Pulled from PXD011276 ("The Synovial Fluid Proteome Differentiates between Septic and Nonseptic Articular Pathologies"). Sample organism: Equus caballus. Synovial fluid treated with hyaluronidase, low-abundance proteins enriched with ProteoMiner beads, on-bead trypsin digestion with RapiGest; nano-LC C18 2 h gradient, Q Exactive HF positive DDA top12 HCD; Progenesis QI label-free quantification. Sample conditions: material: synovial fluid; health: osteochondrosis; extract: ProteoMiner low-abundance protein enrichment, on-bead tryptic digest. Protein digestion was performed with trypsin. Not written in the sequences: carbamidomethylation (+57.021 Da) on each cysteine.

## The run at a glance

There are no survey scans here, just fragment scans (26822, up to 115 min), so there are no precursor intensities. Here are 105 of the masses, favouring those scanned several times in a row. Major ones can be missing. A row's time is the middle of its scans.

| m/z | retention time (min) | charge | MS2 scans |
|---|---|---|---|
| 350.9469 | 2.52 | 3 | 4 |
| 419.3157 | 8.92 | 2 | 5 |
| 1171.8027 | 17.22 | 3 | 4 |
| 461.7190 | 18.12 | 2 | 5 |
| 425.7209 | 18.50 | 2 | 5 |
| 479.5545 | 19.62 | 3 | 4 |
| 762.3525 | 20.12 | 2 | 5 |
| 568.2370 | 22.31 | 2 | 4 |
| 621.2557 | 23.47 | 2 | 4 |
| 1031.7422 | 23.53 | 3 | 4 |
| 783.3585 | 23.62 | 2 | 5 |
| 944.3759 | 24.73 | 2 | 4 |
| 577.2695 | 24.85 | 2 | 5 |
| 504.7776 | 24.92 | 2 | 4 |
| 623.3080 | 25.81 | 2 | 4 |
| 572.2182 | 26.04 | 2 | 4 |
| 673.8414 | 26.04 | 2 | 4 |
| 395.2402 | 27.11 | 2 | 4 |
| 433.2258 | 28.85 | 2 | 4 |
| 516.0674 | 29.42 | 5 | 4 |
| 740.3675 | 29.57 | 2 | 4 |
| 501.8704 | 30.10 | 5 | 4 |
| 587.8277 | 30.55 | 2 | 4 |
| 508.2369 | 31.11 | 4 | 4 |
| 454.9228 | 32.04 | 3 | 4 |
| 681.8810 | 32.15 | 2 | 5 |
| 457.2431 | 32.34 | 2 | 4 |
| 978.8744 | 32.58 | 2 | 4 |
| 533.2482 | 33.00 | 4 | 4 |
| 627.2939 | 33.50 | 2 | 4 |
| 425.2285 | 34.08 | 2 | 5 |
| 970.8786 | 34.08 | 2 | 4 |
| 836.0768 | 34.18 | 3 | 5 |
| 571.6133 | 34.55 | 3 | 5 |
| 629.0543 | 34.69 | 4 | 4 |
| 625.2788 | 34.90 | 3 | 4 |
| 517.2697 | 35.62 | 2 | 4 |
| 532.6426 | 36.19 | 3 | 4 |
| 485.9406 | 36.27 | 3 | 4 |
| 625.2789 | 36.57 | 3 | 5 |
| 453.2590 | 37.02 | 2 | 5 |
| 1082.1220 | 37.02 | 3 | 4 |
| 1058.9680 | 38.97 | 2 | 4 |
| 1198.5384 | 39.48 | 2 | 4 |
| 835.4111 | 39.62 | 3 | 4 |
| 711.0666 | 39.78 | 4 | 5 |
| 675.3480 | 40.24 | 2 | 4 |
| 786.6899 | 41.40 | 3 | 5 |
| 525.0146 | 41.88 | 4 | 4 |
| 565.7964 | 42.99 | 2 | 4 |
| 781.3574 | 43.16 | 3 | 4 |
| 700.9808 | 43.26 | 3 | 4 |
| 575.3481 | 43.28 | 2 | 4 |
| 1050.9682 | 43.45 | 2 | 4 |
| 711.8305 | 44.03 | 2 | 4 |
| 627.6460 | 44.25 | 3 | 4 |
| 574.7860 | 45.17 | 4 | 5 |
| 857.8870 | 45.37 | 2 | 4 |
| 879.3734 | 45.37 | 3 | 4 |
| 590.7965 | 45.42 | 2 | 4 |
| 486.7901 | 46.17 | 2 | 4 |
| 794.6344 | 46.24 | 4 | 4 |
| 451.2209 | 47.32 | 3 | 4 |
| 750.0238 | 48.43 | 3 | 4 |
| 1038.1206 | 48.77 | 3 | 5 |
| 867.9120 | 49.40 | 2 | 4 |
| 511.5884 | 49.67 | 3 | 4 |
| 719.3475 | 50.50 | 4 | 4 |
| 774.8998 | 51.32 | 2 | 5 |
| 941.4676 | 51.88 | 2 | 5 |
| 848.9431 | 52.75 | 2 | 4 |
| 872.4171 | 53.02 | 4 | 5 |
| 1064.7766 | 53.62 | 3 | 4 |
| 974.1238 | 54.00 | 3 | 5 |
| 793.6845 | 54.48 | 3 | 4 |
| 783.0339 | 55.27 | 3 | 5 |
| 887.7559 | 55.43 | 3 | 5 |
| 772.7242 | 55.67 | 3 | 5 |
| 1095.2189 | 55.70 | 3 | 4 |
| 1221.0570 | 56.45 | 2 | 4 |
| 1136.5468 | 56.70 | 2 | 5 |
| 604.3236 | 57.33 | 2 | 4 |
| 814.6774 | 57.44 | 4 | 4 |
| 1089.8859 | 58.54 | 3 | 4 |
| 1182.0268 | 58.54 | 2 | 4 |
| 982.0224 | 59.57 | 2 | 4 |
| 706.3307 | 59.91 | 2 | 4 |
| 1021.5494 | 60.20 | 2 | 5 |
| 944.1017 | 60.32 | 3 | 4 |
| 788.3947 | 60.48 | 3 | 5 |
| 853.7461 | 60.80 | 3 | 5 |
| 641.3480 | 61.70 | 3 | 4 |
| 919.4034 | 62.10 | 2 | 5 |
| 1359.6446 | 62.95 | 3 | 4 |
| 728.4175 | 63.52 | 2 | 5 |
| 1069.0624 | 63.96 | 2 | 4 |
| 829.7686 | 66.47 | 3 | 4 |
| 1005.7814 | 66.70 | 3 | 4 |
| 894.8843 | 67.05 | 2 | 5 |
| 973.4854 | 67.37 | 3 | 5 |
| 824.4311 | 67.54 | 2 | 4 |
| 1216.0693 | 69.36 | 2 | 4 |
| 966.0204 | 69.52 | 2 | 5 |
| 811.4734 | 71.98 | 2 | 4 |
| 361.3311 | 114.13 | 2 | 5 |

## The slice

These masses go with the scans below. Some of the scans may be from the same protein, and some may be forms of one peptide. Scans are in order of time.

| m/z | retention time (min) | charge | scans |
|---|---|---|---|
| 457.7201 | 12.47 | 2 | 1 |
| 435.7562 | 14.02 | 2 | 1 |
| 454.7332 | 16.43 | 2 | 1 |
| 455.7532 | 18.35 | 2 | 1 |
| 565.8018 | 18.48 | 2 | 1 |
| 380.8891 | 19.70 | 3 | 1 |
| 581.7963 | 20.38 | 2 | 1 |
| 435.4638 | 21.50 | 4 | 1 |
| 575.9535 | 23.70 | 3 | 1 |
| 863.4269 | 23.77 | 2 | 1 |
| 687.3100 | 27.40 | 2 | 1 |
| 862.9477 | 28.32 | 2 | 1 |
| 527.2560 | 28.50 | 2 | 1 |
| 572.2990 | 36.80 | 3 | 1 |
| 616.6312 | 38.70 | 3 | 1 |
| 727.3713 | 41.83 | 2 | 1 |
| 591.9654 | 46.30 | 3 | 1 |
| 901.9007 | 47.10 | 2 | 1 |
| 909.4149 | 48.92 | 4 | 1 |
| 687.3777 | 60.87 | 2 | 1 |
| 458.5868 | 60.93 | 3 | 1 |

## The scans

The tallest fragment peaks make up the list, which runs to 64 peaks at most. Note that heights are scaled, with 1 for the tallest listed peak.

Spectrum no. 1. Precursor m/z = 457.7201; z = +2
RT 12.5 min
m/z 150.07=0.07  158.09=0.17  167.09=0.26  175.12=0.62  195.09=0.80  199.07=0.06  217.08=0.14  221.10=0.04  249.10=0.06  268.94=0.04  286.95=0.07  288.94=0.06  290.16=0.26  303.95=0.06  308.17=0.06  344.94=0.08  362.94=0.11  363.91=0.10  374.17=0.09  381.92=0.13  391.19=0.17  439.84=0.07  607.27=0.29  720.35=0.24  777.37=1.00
Fragment assignments: 777.37 = y7, 195.09 = b2, 175.12 = y1, 607.27 = y5, 167.09 = a2, 290.16 = b3-H2O, 720.35 = y6, 158.09 = y1-NH3, 391.19 = y3, 217.08 = int. SE, 374.17 = y3-NH3, 308.17 = b3, 199.07 = int. SE-H2O
Shortlist:
* HGLSESER, probability 99%
From: Complement C1r subcomponent (C1R, F6Z5L1)

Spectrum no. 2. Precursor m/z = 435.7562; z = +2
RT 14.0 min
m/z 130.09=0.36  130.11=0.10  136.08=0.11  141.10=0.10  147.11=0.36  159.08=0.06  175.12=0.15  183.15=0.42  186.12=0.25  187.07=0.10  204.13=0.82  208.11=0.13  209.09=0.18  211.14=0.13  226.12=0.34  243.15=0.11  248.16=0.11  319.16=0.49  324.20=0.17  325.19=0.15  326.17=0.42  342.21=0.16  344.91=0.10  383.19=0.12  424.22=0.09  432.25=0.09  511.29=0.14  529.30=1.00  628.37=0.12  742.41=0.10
Fragment assignments: 529.30 = y5, 204.13 = y2, 319.16 = y3, 183.15 = int. PI-CO, 326.17 = int. PID, 130.09 = y1-NH3, 147.11 = y1, 226.12 = b2-NH3, 186.12 = y2-H2O, 324.20 = b3-H2O, 342.21 = b3, 325.19 = b3-NH3, 511.29 = y5-H2O, 211.14 = int. PI, 628.37 = y6, 383.19 = int. PIDG, 243.15 = b2, 742.41 = y7, 432.25 = y4
Shortlist:
* KNVPIDGK, probability 99%
From: Complement component C8 beta chain (C8B, A0A3Q2LBD1)

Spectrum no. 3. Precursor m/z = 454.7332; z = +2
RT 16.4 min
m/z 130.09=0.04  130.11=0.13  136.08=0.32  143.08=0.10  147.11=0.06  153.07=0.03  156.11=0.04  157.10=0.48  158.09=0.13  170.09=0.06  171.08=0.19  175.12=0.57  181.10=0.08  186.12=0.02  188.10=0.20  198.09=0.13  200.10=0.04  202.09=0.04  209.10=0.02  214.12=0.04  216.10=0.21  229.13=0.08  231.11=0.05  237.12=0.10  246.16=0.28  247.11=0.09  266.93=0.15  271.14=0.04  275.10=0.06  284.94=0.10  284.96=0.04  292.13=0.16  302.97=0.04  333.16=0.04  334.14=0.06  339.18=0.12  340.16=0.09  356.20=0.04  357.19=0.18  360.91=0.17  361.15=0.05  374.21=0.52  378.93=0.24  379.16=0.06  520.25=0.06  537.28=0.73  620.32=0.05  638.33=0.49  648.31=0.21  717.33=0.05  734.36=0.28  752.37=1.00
Fragment assignments: 752.37 = y6, 537.28 = y4, 175.12 = y1, 374.21 = y3, 638.33 = y5, 157.10 = b2, 136.08 = immonium Y, 246.16 = y2, 216.10 = int. NT, 188.10 = int. NT-CO, 357.19 = y3-NH3, 292.13 = int. YQ, 158.09 = y1-NH3, 198.09 = int. NT-H2O, 229.13 = y2-NH3, 379.16 = int. NTY, 520.25 = y4-NH3, 620.32 = y5-H2O, 361.15 = int. NTY-H2O, 271.14 = b3, 200.10 = int. QA, 356.20 = y3-H2O, 214.12 = int. VN, 186.12 = int. VN-CO
Shortlist:
* GVNTYQAR, probability 99%
From: Complement C1r subcomponent (C1R, F6Z5L1)

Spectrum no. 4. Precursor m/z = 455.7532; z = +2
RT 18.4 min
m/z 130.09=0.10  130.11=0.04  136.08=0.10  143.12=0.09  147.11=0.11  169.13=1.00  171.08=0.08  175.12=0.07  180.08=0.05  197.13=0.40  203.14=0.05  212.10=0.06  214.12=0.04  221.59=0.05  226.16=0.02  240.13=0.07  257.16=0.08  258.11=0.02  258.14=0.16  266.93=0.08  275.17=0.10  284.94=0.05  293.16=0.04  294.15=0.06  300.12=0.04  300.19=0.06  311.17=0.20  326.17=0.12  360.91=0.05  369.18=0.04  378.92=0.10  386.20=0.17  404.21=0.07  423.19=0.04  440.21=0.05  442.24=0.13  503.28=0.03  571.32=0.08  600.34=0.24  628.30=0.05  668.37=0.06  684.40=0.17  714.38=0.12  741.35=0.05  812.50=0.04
Fragment assignments: 169.13 = a2, 197.13 = b2, 600.34 = y5, 311.17 = b3, 386.20 = y3-H2O, 258.14 = y2-NH3, 326.17 = int. PVE, 714.38 = y6, 147.11 = y1, 130.09 = y1-NH3, 275.17 = y2, 257.16 = y2-H2O, 404.21 = y3, 212.10 = int. NP, 294.15 = b3-NH3, 440.21 = int. NPVE, 293.16 = b3-H2O, 214.12 = int. VN, 503.28 = y4, 258.11 = int. EQ
Shortlist:
* PVNPVEQK, probability 99%
From: Complement C1r subcomponent (C1R, F6Z5L1)

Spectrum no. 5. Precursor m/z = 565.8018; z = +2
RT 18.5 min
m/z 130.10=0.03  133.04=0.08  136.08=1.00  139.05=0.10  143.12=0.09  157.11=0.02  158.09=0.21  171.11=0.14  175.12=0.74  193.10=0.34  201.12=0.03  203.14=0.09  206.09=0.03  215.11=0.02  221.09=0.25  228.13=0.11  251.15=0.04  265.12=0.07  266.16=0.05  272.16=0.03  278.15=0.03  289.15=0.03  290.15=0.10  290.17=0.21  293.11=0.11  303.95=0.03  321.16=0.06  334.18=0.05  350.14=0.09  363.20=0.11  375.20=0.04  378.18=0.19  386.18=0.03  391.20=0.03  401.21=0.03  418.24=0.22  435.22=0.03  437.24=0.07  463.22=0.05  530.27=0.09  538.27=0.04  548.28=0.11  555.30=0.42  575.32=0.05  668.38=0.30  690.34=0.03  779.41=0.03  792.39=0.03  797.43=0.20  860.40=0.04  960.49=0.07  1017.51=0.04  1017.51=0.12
Fragment assignments: 136.08 = immonium Y, 175.12 = y1, 555.30 = y4, 193.10 = int. GY-CO, 668.38 = y5, 221.09 = int. GY, 418.24 = y3, 158.09 = y1-NH3, 797.43 = y6, 171.11 = b2, 1017.51 = y8, 293.11 = int. YE, 290.15 = y2, 350.14 = int. GYE, 143.12 = a2, 960.49 = y7, 265.12 = int. YE-CO, 334.18 = b3, 463.22 = b4, 266.16 = int. HK, 538.27 = y4-NH3, 251.15 = int. LH, 278.15 = y4++, 435.22 = a4, 779.41 = y6-H2O, 401.21 = y3-NH3, 157.11 = y1-H2O
Shortlist:
* LGYELHKDR, probability 99%
From: Complement C1r subcomponent (C1R, F6Z5L1)

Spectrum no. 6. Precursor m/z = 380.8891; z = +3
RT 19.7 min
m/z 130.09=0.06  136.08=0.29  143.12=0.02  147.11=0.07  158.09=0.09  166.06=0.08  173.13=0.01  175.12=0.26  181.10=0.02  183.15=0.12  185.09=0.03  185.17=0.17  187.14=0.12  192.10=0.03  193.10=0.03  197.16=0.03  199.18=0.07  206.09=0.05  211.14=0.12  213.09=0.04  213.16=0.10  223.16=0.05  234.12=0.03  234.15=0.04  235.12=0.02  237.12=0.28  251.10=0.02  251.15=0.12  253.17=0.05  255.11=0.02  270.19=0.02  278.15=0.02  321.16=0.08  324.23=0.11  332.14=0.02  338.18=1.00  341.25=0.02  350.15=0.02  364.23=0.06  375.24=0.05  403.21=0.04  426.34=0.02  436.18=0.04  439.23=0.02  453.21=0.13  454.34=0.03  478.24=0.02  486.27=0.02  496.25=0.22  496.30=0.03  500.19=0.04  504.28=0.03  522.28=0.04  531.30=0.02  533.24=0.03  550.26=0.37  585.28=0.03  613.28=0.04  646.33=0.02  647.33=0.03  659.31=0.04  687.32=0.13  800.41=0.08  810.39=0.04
Fragment assignments: 338.18 = y2, 550.26 = y4, 136.08 = immonium Y, 175.12 = y1, 185.17 = int. VI-CO, 453.21 = y3, 687.32 = y5, 211.14 = b2-NH3, 251.15 = int. IH, 324.23 = b3-NH3, 213.16 = int. VI, 158.09 = y1-NH3, 321.16 = y2-NH3, 800.41 = y6, 364.23 = int. IIH, 223.16 = int. IH-CO, 213.09 = int. PD, 436.18 = y3-NH3, 533.24 = y4-NH3, 185.09 = int. PD-CO, 454.34 = b4, 426.34 = a4, 341.25 = b3, 350.15 = int. HPD, 235.12 = int. HP
Shortlist:
* KVIIHPDYR, probability 99%
From: Complement C1r subcomponent (C1R, F6Z5L1)

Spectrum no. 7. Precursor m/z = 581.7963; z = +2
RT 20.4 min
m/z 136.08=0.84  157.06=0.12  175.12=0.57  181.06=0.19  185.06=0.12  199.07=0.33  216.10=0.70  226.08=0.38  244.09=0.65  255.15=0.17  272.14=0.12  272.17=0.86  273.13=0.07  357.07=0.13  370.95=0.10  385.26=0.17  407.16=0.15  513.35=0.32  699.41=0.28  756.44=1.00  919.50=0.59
Fragment assignments: 756.44 = y7, 272.17 = y2, 136.08 = immonium Y, 216.10 = a2, 244.09 = b2, 919.50 = y8, 175.12 = y1, 226.08 = b2-H2O, 513.35 = y4, 699.41 = y6, 255.15 = y2-NH3, 385.26 = y3, 407.16 = b3
Shortlist:
* NEYGGEKIPR, probability 99%
From: Complement C1r subcomponent (C1R, F6Z5L1)

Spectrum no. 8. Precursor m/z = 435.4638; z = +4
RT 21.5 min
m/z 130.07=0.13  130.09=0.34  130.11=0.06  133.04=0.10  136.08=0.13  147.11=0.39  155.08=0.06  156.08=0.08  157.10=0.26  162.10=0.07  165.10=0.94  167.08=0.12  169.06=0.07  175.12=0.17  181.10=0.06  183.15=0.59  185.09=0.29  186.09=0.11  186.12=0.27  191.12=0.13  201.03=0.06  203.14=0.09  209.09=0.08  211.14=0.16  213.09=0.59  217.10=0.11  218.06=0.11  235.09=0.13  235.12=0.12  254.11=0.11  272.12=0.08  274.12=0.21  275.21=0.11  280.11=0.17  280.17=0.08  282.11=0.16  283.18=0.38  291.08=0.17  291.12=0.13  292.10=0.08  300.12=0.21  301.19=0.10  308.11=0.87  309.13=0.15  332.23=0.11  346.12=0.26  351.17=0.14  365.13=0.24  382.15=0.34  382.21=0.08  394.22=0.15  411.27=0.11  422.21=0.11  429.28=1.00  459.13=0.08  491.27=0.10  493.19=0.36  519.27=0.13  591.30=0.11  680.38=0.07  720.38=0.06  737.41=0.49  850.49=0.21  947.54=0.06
Fragment assignments: 429.28 = y4, 308.11 = b2, 737.41 = y7, 147.11 = y1, 283.18 = int. PGK, 493.19 = b4, 130.09 = y1-NH3, 346.12 = int. CGQ, 365.13 = b3, 850.49 = y8, 300.12 = int. PDS, 280.11 = a2, 282.11 = int. PDS-H2O, 309.13 = int. GNH, 519.27 = int. PLGNH, 275.21 = y2, 422.21 = int. LGNH, 332.23 = y3, 411.27 = y4-H2O, 133.04 = immonium C(cam), 382.21 = int. PLGN, 680.38 = y6, 947.54 = y9, 720.38 = y7-NH3
Shortlist:
* FCGQPDSPLGNHPGKK, probability 99%
From: Complement C1r subcomponent (C1R, F6Z5L1)

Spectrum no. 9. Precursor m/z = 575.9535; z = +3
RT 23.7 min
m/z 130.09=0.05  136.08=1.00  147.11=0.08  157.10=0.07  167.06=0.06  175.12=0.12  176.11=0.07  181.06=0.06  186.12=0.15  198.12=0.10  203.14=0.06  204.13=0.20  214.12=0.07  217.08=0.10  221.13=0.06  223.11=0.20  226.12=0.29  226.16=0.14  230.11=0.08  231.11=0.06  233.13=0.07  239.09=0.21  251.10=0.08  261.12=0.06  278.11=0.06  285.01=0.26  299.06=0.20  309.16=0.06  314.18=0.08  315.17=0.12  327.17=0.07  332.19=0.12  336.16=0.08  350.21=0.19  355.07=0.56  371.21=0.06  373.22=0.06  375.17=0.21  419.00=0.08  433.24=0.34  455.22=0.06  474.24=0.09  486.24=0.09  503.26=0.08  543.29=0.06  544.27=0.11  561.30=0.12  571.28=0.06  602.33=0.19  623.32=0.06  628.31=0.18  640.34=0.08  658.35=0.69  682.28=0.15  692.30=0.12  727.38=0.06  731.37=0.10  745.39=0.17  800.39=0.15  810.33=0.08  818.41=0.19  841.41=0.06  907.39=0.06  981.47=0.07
Fragment assignments: 136.08 = immonium Y, 658.35 = y6, 433.24 = y4, 226.12 = int. PQ, 375.17 = int. PYN, 204.13 = y2, 223.11 = int. SY-CO, 818.41 = b7, 602.33 = b5, 745.39 = y7, 800.39 = b7-H2O, 186.12 = y2-H2O, 226.16 = b2, 315.17 = y3-NH3, 332.19 = y3, 561.30 = y5, 544.27 = y5-NH3, 217.08 = int. ES, 198.12 = int. PQ-CO, 731.37 = b6, 486.24 = b4-NH3, 474.24 = int. PYNV, 314.18 = y3-H2O, 230.11 = int. QT, 251.10 = int. SY, 640.34 = y6-H2O, 503.26 = b4, 147.11 = y1, 981.47 = b8, 327.17 = int. PQT, 233.13 = int. PY-CO, 214.12 = int. NV, 309.16 = int. PQT-H2O, 261.12 = int. PY, 371.21 = b3-H2O, 727.38 = y7-H2O, 543.29 = y5-H2O, 278.11 = int. YN, 455.22 = int. PQTQ, 130.09 = y1-NH3
Shortlist:
* KPYNVESYSPQTQGK, probability 99%
From: Complement component C8 beta chain (C8B, A0A3Q2LBD1)

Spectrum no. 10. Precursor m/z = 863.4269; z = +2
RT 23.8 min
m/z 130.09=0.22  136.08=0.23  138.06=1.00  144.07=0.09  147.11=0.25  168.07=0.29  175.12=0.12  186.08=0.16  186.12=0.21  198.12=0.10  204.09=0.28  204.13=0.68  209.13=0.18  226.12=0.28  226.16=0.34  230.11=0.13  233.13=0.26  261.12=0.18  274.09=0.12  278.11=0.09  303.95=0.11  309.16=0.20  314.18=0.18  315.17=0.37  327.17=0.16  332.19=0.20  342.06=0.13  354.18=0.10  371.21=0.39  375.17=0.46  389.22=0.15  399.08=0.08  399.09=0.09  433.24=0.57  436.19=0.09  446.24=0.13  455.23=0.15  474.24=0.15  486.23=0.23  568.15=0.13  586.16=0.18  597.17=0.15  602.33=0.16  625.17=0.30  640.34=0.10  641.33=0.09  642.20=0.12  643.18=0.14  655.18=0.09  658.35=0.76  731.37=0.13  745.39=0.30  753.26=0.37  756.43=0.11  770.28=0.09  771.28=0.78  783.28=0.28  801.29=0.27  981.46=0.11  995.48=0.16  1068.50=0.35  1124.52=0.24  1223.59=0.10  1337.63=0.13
The same neutral mass as scan 9, at another charge and at about the same time. The peaks in common include that scan's b6, b8, y1, y2, y3, y4, y6 and y7.
Fragment assignments: 658.35 = y6, 204.13 = y2, 433.24 = y4, 375.17 = int. PYN, 371.21 = b3-H2O, 315.17 = y3-NH3, 1068.50 = b9, 226.16 = b2, 745.39 = y7, 226.12 = int. PQ, 233.13 = int. PY-CO, 147.11 = y1, 1124.52 = y10, 486.23 = b4-NH3, 136.08 = immonium Y, 130.09 = y1-NH3, 186.12 = y2-H2O, 309.16 = int. PQT-H2O, 332.19 = y3, 209.13 = b2-NH3, 314.18 = y3-H2O, 261.12 = int. PY, 995.48 = y9, 327.17 = int. PQT, 602.33 = b5, 455.23 = int. PQTQ, 474.24 = int. PYNV, 389.22 = b3, 230.11 = int. QT, 731.37 = b6, 1337.63 = y12, 981.46 = b8, 198.12 = int. PQ-CO, 1223.59 = y11, 640.34 = y6-H2O, 278.11 = int. YN, 641.33 = y6-NH3
Shortlist:
* KPYNVESYSPQTQGK, probability 99%
From: Complement component C8 beta chain (C8B, A0A3Q2LBD1)

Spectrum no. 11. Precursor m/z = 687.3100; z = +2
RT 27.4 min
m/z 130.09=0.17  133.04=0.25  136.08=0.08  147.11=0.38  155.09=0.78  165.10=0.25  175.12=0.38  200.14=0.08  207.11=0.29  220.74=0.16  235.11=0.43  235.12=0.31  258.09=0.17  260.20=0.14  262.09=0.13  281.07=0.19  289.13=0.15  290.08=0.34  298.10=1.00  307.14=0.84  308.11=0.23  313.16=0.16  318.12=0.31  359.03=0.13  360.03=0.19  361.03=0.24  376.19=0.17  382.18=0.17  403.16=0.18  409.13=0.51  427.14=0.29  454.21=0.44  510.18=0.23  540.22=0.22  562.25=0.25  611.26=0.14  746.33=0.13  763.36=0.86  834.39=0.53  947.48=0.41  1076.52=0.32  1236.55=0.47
Fragment assignments: 298.10 = b2, 763.36 = y6, 834.39 = y7, 409.13 = b3-H2O, 1236.55 = y10, 947.48 = y8, 175.12 = y1, 290.08 = int. CE, 1076.52 = y9, 427.14 = b3, 562.25 = y4-NH3, 133.04 = immonium C(cam), 308.11 = int. CF, 540.22 = b4, 403.16 = int. CEI, 258.09 = int. PC, 611.26 = b5, 262.09 = int. CE-CO, 746.33 = y6-NH3
Shortlist:
* HCEIAPSPCFR, probability 99%
From: Sushi, nidogen and EGF-like domain-containing protein 1 (SNED1, F6RXB8)

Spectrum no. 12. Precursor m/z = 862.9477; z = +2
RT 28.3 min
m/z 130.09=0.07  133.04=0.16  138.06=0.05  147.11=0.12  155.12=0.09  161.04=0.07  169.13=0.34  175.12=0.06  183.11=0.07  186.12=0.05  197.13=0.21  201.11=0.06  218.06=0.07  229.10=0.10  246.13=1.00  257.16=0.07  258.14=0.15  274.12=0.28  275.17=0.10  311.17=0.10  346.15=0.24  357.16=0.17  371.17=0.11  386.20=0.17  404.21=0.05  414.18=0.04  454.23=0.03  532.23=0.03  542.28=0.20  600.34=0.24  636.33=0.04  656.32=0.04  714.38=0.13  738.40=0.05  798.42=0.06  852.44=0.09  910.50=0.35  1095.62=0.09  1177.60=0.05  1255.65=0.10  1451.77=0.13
Relative to scan 4, this peptide measures about 814.39 Da heavier. Shared peaks include that scan's y1, y2, y3, y5 and y6.
Fragment assignments: 246.13 = a2, 910.50 = y8, 169.13 = int. PV-CO, 274.12 = b2, 600.34 = y5, 346.15 = int. CGK, 197.13 = int. PV, 542.28 = int. PVCGK, 386.20 = y3-H2O, 357.16 = int. PVC, 133.04 = a1, 258.14 = y2-NH3, 1451.77 = y13, 714.38 = y6, 147.11 = y1, 371.17 = b3, 275.17 = y2, 1255.65 = y11, 311.17 = int. PVN, 1095.62 = y10, 257.16 = y2-H2O, 130.09 = y1-NH3, 218.06 = int. CG, 404.21 = y3, 186.12 = int. GK, 636.33 = int. PVNPVE, 414.18 = int. PVCG, 454.23 = int. PVEQ
Shortlist:
* CLPVCGKPVNPVEQK, probability 99%
From: Complement C1r subcomponent (C1R, F6Z5L1)

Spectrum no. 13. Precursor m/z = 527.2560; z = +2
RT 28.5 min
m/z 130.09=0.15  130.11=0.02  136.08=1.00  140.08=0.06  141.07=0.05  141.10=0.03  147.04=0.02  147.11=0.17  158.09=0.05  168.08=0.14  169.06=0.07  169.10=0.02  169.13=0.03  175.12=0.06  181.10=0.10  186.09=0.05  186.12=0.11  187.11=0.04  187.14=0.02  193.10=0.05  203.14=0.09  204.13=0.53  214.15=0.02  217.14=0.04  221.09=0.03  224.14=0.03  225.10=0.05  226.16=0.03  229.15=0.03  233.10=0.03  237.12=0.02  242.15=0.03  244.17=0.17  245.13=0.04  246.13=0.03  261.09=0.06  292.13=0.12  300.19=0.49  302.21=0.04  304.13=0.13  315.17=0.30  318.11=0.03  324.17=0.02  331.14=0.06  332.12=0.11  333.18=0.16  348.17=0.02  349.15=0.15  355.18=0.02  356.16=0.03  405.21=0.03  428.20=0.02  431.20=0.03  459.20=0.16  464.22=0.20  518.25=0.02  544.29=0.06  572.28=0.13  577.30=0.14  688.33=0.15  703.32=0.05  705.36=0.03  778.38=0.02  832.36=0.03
Fragment assignments: 136.08 = immonium Y, 204.13 = y2, 315.17 = y3-H2O, 464.22 = y4, 147.11 = y1, 459.20 = b4-H2O, 333.18 = y3, 130.09 = y1-NH3, 349.15 = b3, 688.33 = y6-NH3, 577.30 = y5, 168.08 = b2-H2O, 572.28 = b5-H2O, 292.13 = int. YQ, 332.12 = b3-NH3, 186.12 = y2-H2O, 169.06 = b2-NH3, 261.09 = int. ME, 331.14 = b3-H2O, 193.10 = int. GY-CO, 703.32 = b6-H2O, 158.09 = a2, 186.09 = b2, 217.14 = int. LM-CO, 245.13 = int. LM, 187.11 = y2-NH3, 318.11 = int. MEG, 832.36 = b7-H2O, 405.21 = int. YQL, 242.15 = int. QL, 705.36 = y6, 221.09 = int. GY, 233.10 = int. ME-CO, 214.15 = int. QL-CO, 518.25 = prec-H2O++
Shortlist:
* QGYQLMEGK, probability 99%
From: Complement C1r subcomponent (C1R, F6Z5L1)

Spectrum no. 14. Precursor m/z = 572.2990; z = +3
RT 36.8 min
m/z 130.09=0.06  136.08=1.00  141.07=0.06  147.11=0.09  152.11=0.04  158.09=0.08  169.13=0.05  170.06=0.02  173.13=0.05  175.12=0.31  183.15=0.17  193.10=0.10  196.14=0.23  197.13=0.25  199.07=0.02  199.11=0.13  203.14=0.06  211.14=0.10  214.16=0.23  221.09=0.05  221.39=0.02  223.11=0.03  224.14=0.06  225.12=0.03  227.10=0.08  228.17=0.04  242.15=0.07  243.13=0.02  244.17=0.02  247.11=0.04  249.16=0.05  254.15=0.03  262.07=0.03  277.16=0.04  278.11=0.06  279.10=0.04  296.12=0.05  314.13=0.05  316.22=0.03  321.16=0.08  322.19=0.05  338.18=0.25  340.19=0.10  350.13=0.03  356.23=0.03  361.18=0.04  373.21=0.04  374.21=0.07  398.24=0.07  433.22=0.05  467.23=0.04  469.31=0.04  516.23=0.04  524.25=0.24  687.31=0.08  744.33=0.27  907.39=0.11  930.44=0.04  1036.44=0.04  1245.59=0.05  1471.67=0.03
Fragment assignments: 136.08 = immonium Y, 175.12 = y1, 744.33 = y6, 338.18 = y2, 524.25 = y4, 214.16 = int. QL-CO, 907.39 = y7, 211.14 = b2-NH3, 340.19 = int. PLE, 193.10 = int. YG-CO, 687.31 = y5, 158.09 = y1-NH3, 321.16 = y2-NH3, 242.15 = int. QL, 278.11 = int. GYG, 221.09 = int. YG, 228.17 = b2, 1036.44 = y8, 469.31 = b4, 467.23 = y3, 350.13 = int. EYG, 356.23 = b3, 225.12 = int. LE-H2O, 243.13 = int. LE
Shortlist:
* VKQLPLEYGYGEYR, probability 99%
From: Complement component C8 beta chain (C8B, A0A3Q2LBD1)

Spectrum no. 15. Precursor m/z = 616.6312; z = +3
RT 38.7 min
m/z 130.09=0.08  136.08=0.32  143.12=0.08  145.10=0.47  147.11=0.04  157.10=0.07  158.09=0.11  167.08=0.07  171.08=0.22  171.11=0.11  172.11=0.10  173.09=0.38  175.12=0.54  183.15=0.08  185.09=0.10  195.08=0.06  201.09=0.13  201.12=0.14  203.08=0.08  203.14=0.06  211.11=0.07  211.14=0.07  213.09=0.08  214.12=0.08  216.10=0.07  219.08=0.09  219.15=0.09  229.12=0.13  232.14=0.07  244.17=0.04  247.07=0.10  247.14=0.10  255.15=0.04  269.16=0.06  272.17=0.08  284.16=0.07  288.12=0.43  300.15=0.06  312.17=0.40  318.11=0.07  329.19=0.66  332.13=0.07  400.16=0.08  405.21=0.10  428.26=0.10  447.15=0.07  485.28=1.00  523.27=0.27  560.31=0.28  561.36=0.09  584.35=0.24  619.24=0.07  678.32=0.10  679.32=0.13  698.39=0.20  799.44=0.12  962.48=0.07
Fragment assignments: 485.28 = y5, 329.19 = y3, 175.12 = y1, 145.10 = a2, 288.12 = b3, 312.17 = y3-NH3, 173.09 = b2, 584.35 = y6, 698.39 = y7, 201.12 = int. EV-CO, 201.09 = int. AE, 229.12 = int. EV, 799.44 = y8, 158.09 = y1-NH3, 428.26 = y4, 247.07 = int. DM, 219.08 = int. DM-CO, 214.12 = int. NV, 203.08 = int. MA, 211.11 = int. EV-H2O, 619.24 = b6, 216.10 = int. TN, 157.10 = int. VG, 232.14 = y2, 332.13 = int. MAE, 318.11 = int. ADM, 447.15 = int. DMAE, 300.15 = int. AEV
Shortlist:
* TADMAEVETTTNVGVPGR, probability 99%
From: Sushi, nidogen and EGF-like domain-containing protein 1 (SNED1, F6RXB8)

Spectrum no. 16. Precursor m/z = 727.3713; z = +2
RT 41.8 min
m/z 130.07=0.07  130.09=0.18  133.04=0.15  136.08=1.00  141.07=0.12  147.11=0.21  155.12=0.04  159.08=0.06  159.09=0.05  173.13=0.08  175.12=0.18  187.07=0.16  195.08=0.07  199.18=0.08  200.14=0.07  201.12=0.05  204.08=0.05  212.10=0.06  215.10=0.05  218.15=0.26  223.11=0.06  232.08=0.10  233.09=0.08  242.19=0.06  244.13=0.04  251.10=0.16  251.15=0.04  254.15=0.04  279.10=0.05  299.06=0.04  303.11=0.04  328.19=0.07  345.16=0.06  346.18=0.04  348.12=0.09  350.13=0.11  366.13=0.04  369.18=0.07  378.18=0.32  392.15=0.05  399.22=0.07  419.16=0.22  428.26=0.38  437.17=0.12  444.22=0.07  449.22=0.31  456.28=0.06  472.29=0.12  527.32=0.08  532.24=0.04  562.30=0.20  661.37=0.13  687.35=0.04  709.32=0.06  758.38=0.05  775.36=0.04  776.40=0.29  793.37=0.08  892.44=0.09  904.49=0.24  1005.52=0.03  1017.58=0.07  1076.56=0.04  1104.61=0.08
Fragment assignments: 136.08 = immonium Y, 378.18 = y3, 449.22 = y4, 776.40 = y7, 218.15 = y2, 904.49 = y8, 419.16 = b4-H2O, 147.11 = y1, 562.30 = y5, 130.09 = y1-NH3, 251.10 = int. YS, 187.07 = b2, 133.04 = immonium C(cam), 661.37 = y6, 437.17 = b4, 350.13 = b3, 232.08 = int. AC, 348.12 = int. DYS-H2O, 892.44 = b8, 793.37 = b7, 233.09 = int. YS-H2O, 1104.61 = y10, 1017.58 = y9, 328.19 = int. DVL, 399.22 = int. DVLA, 200.14 = y2-H2O, 456.28 = int. LKDV, 223.11 = int. YS-CO, 159.08 = a2, 242.19 = int. LK, 345.16 = int. LAC, 758.38 = y7-H2O, 201.12 = y2-NH3, 215.10 = int. DV, 204.08 = int. AC-CO, 279.10 = int. DY, 366.13 = int. DYS, 244.13 = int. KD, 1076.56 = b10, 532.24 = b5-H2O, 303.11 = int. ACA, 775.36 = b7-H2O, 1005.52 = b9
Shortlist:
* ADYSLKDVLACAK, probability 99%
From: Complement component C8 beta chain (C8B, A0A3Q2LBD1)

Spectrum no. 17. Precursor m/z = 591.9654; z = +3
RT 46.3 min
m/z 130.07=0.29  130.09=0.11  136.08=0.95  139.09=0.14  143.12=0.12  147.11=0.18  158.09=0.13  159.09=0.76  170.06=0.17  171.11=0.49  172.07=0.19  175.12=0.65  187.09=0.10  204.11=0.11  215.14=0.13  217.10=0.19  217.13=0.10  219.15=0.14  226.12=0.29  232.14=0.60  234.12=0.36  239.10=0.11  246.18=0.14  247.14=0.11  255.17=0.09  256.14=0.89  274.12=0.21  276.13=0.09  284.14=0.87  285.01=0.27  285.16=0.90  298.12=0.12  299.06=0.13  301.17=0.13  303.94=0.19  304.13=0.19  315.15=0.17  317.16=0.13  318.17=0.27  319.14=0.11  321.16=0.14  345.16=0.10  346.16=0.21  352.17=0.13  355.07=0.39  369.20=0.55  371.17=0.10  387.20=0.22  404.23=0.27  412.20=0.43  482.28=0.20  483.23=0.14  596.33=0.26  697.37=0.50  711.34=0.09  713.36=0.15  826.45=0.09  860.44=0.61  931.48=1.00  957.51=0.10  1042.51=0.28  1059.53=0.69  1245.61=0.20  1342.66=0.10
Fragment assignments: 931.48 = y8, 136.08 = immonium Y, 285.16 = b3, 256.14 = int. PW-CO, 284.14 = int. PW, 159.09 = immonium W, 1059.53 = y9, 175.12 = y1, 860.44 = y7, 232.14 = y2, 369.20 = y3, 697.37 = y6, 171.11 = b2, 412.20 = int. PWQ, 1042.51 = y9-NH3, 596.33 = y5, 482.28 = y4, 1245.61 = y10, 172.07 = int. GN, 315.15 = int. WQ, 483.23 = int. PWQA, 352.17 = y3-NH3, 158.09 = y1-NH3, 143.12 = a2, 319.14 = int. GNF, 1342.66 = y11
Shortlist:
* LGNFPWQAYTNIHGR, probability 99%
From: Complement C1r subcomponent (C1R, F6Z5L1)

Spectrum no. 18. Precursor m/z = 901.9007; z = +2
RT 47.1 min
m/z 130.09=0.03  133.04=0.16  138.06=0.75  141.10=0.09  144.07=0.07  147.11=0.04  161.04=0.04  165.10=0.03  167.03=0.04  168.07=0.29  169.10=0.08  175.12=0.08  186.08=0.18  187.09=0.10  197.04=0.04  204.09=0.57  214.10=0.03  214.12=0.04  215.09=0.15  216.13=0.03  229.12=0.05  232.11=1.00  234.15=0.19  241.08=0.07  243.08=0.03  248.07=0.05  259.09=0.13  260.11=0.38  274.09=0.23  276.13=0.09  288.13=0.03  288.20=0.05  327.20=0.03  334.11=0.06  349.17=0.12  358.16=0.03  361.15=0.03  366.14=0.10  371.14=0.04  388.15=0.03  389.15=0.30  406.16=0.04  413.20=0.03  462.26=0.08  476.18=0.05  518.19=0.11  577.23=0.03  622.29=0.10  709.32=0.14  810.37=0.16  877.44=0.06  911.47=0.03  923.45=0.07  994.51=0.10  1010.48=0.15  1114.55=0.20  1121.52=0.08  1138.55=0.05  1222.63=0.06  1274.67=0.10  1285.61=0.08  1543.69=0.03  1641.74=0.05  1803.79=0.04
Fragment assignments: 232.11 = a2, 260.11 = b2, 389.15 = b3, 234.15 = y2, 810.37 = y7, 133.04 = a1, 1010.48 = y9, 709.32 = y6, 259.09 = int. EE, 349.17 = y3, 518.19 = b4, 622.29 = y5, 276.13 = int. FQ, 1285.61 = y11, 462.26 = y4, 1121.52 = y10-NH3, 923.45 = y8, 241.08 = int. EE-H2O, 229.12 = int. VE, 248.07 = int. SC, 1138.55 = y10, 476.18 = int. SCLD, 406.16 = int. EEF, 147.11 = y1, 371.14 = b3-H2O, 358.16 = int. VEE, 361.15 = a3, 1543.69 = y13, 216.13 = y2-H2O, 388.15 = int. EEF-H2O, 130.09 = y1-NH3
Shortlist:
* CVEEFQSLTSCLDSK, probability 99%
From: Apolipoprotein M (APOM, F6UEG9)

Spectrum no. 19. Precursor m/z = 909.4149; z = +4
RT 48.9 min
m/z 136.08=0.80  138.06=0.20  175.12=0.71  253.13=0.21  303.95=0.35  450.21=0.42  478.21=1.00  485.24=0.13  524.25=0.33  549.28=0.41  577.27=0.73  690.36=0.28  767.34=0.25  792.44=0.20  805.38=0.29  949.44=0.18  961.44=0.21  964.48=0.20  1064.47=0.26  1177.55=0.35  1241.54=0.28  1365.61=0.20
Fragment assignments: 136.08 = b2++, 175.12 = y1, 961.44 = b8, 792.44 = y8, 964.48 = y10, 485.24 = b4
Shortlist:
* RNDVFSQNMFCAGDPSLKQDACQGDSGGVFAVR isolated at M+1, probability 60%
From: Complement C1r subcomponent (C1R, F6Z5L1), if the peptide is right

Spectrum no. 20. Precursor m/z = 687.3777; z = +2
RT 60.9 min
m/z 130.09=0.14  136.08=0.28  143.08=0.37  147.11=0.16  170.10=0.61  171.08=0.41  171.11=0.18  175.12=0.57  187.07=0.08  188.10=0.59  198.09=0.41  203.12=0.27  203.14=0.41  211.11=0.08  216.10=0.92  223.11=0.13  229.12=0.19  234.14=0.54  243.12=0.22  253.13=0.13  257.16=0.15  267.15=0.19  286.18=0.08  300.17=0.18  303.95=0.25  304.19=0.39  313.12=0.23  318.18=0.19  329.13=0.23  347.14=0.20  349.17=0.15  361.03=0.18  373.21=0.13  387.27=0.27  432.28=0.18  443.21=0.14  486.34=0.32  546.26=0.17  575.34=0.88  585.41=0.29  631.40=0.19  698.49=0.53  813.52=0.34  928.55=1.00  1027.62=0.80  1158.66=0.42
Fragment assignments: 928.55 = y8, 216.10 = b2, 1027.62 = y9, 188.10 = a2, 175.12 = y1, 698.49 = y6, 1158.66 = y10, 198.09 = b2-H2O, 813.52 = y7, 486.34 = y4, 585.41 = y5, 387.27 = y3, 329.13 = b3-H2O, 347.14 = b3, 229.12 = int. DL, 257.16 = y2-NH3, 443.21 = int. VDDL
Shortlist:
* NTMVDDLVVLVR, probability 99%
From: Complement component C8 beta chain (C8B, A0A3Q2LBD1)

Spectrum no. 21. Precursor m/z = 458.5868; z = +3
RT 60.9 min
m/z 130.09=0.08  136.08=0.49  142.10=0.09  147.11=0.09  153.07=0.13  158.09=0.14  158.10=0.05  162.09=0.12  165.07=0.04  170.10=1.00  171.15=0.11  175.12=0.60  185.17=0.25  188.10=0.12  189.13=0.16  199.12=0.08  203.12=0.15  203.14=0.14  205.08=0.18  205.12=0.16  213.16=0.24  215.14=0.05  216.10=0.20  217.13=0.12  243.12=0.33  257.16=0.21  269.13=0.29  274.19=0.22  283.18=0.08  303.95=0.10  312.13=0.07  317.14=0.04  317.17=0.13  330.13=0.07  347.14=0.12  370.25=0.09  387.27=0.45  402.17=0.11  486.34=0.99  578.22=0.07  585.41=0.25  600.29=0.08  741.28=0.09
Same neutral mass as scan 20, in a different charge state and at about the same time. The peaks in common include that scan's b2, b3, y1, y3, y4 and y5.
Fragment assignments: 486.34 = y4, 175.12 = y1, 387.27 = y3, 585.41 = y5, 274.19 = y2, 257.16 = y2-NH3, 216.10 = b2, 158.09 = y1-NH3, 188.10 = a2, 347.14 = b3, 370.25 = y3-NH3, 330.13 = int. VDD
Shortlist:
* NTMVDDLVVLVR, probability 99%
From: Complement component C8 beta chain (C8B, A0A3Q2LBD1)

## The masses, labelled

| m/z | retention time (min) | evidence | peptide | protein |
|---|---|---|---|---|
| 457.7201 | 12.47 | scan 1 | HGLSESER | C1R |
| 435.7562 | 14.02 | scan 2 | KNVPIDGK | C8B |
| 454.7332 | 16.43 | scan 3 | GVNTYQAR | C1R |
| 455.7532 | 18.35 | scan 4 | PVNPVEQK | C1R |
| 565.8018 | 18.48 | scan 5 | LGYELHKDR | C1R |
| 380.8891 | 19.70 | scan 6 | KVIIHPDYR | C1R |
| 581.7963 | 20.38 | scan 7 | NEYGGEKIPR | C1R |
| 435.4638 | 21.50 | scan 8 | FCGQPDSPLGNHPGKK | C1R |
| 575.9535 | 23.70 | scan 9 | KPYNVESYSPQTQGK | C8B |
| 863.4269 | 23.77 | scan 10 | KPYNVESYSPQTQGK | C8B |
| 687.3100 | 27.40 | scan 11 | HCEIAPSPCFR | SNED1 |
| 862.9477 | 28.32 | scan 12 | CLPVCGKPVNPVEQK | C1R |
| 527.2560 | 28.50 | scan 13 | QGYQLMEGK | C1R |
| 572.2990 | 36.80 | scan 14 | VKQLPLEYGYGEYR | C8B |
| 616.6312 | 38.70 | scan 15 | TADMAEVETTTNVGVPGR | SNED1 |
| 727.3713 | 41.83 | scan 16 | ADYSLKDVLACAK | C8B |
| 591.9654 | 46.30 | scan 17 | LGNFPWQAYTNIHGR | C1R |
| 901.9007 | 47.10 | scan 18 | CVEEFQSLTSCLDSK | APOM |
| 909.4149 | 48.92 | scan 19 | RNDVFSQNMFCAGDPSLKQDACQGDSGGVFAVR isolated at M+1 (uncertain) | C1R, if the peptide is right |
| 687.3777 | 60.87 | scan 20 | NTMVDDLVVLVR | C8B |
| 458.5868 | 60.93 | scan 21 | NTMVDDLVVLVR | C8B |

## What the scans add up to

- Scans 1, 3, 4, 5, 6, 7, 8, 12, 13 and 17: 10 peptides of Complement C1r subcomponent (C1R, F6Z5L1). These scans cover residues 89-104, 179-187, 341-349, 395-402, 418-425, 438-462, 473-487 and 540-548 of its 706 residues. Scan 19 may belong here too.
- Scans 2, 9, 10, 14, 16, 20 and 21: 5 peptides of Complement component C8 beta chain (C8B, A0A3Q2LBD1). These scans cover residues 212-226, 321-334, 368-380, 417-428 and 540-547 of its 590 residues.
- Scans 11 and 15: 2 peptides of Sushi, nidogen and EGF-like domain-containing protein 1 (SNED1, F6RXB8). These scans cover residues 233-250 and 660-670 of its 1421 residues.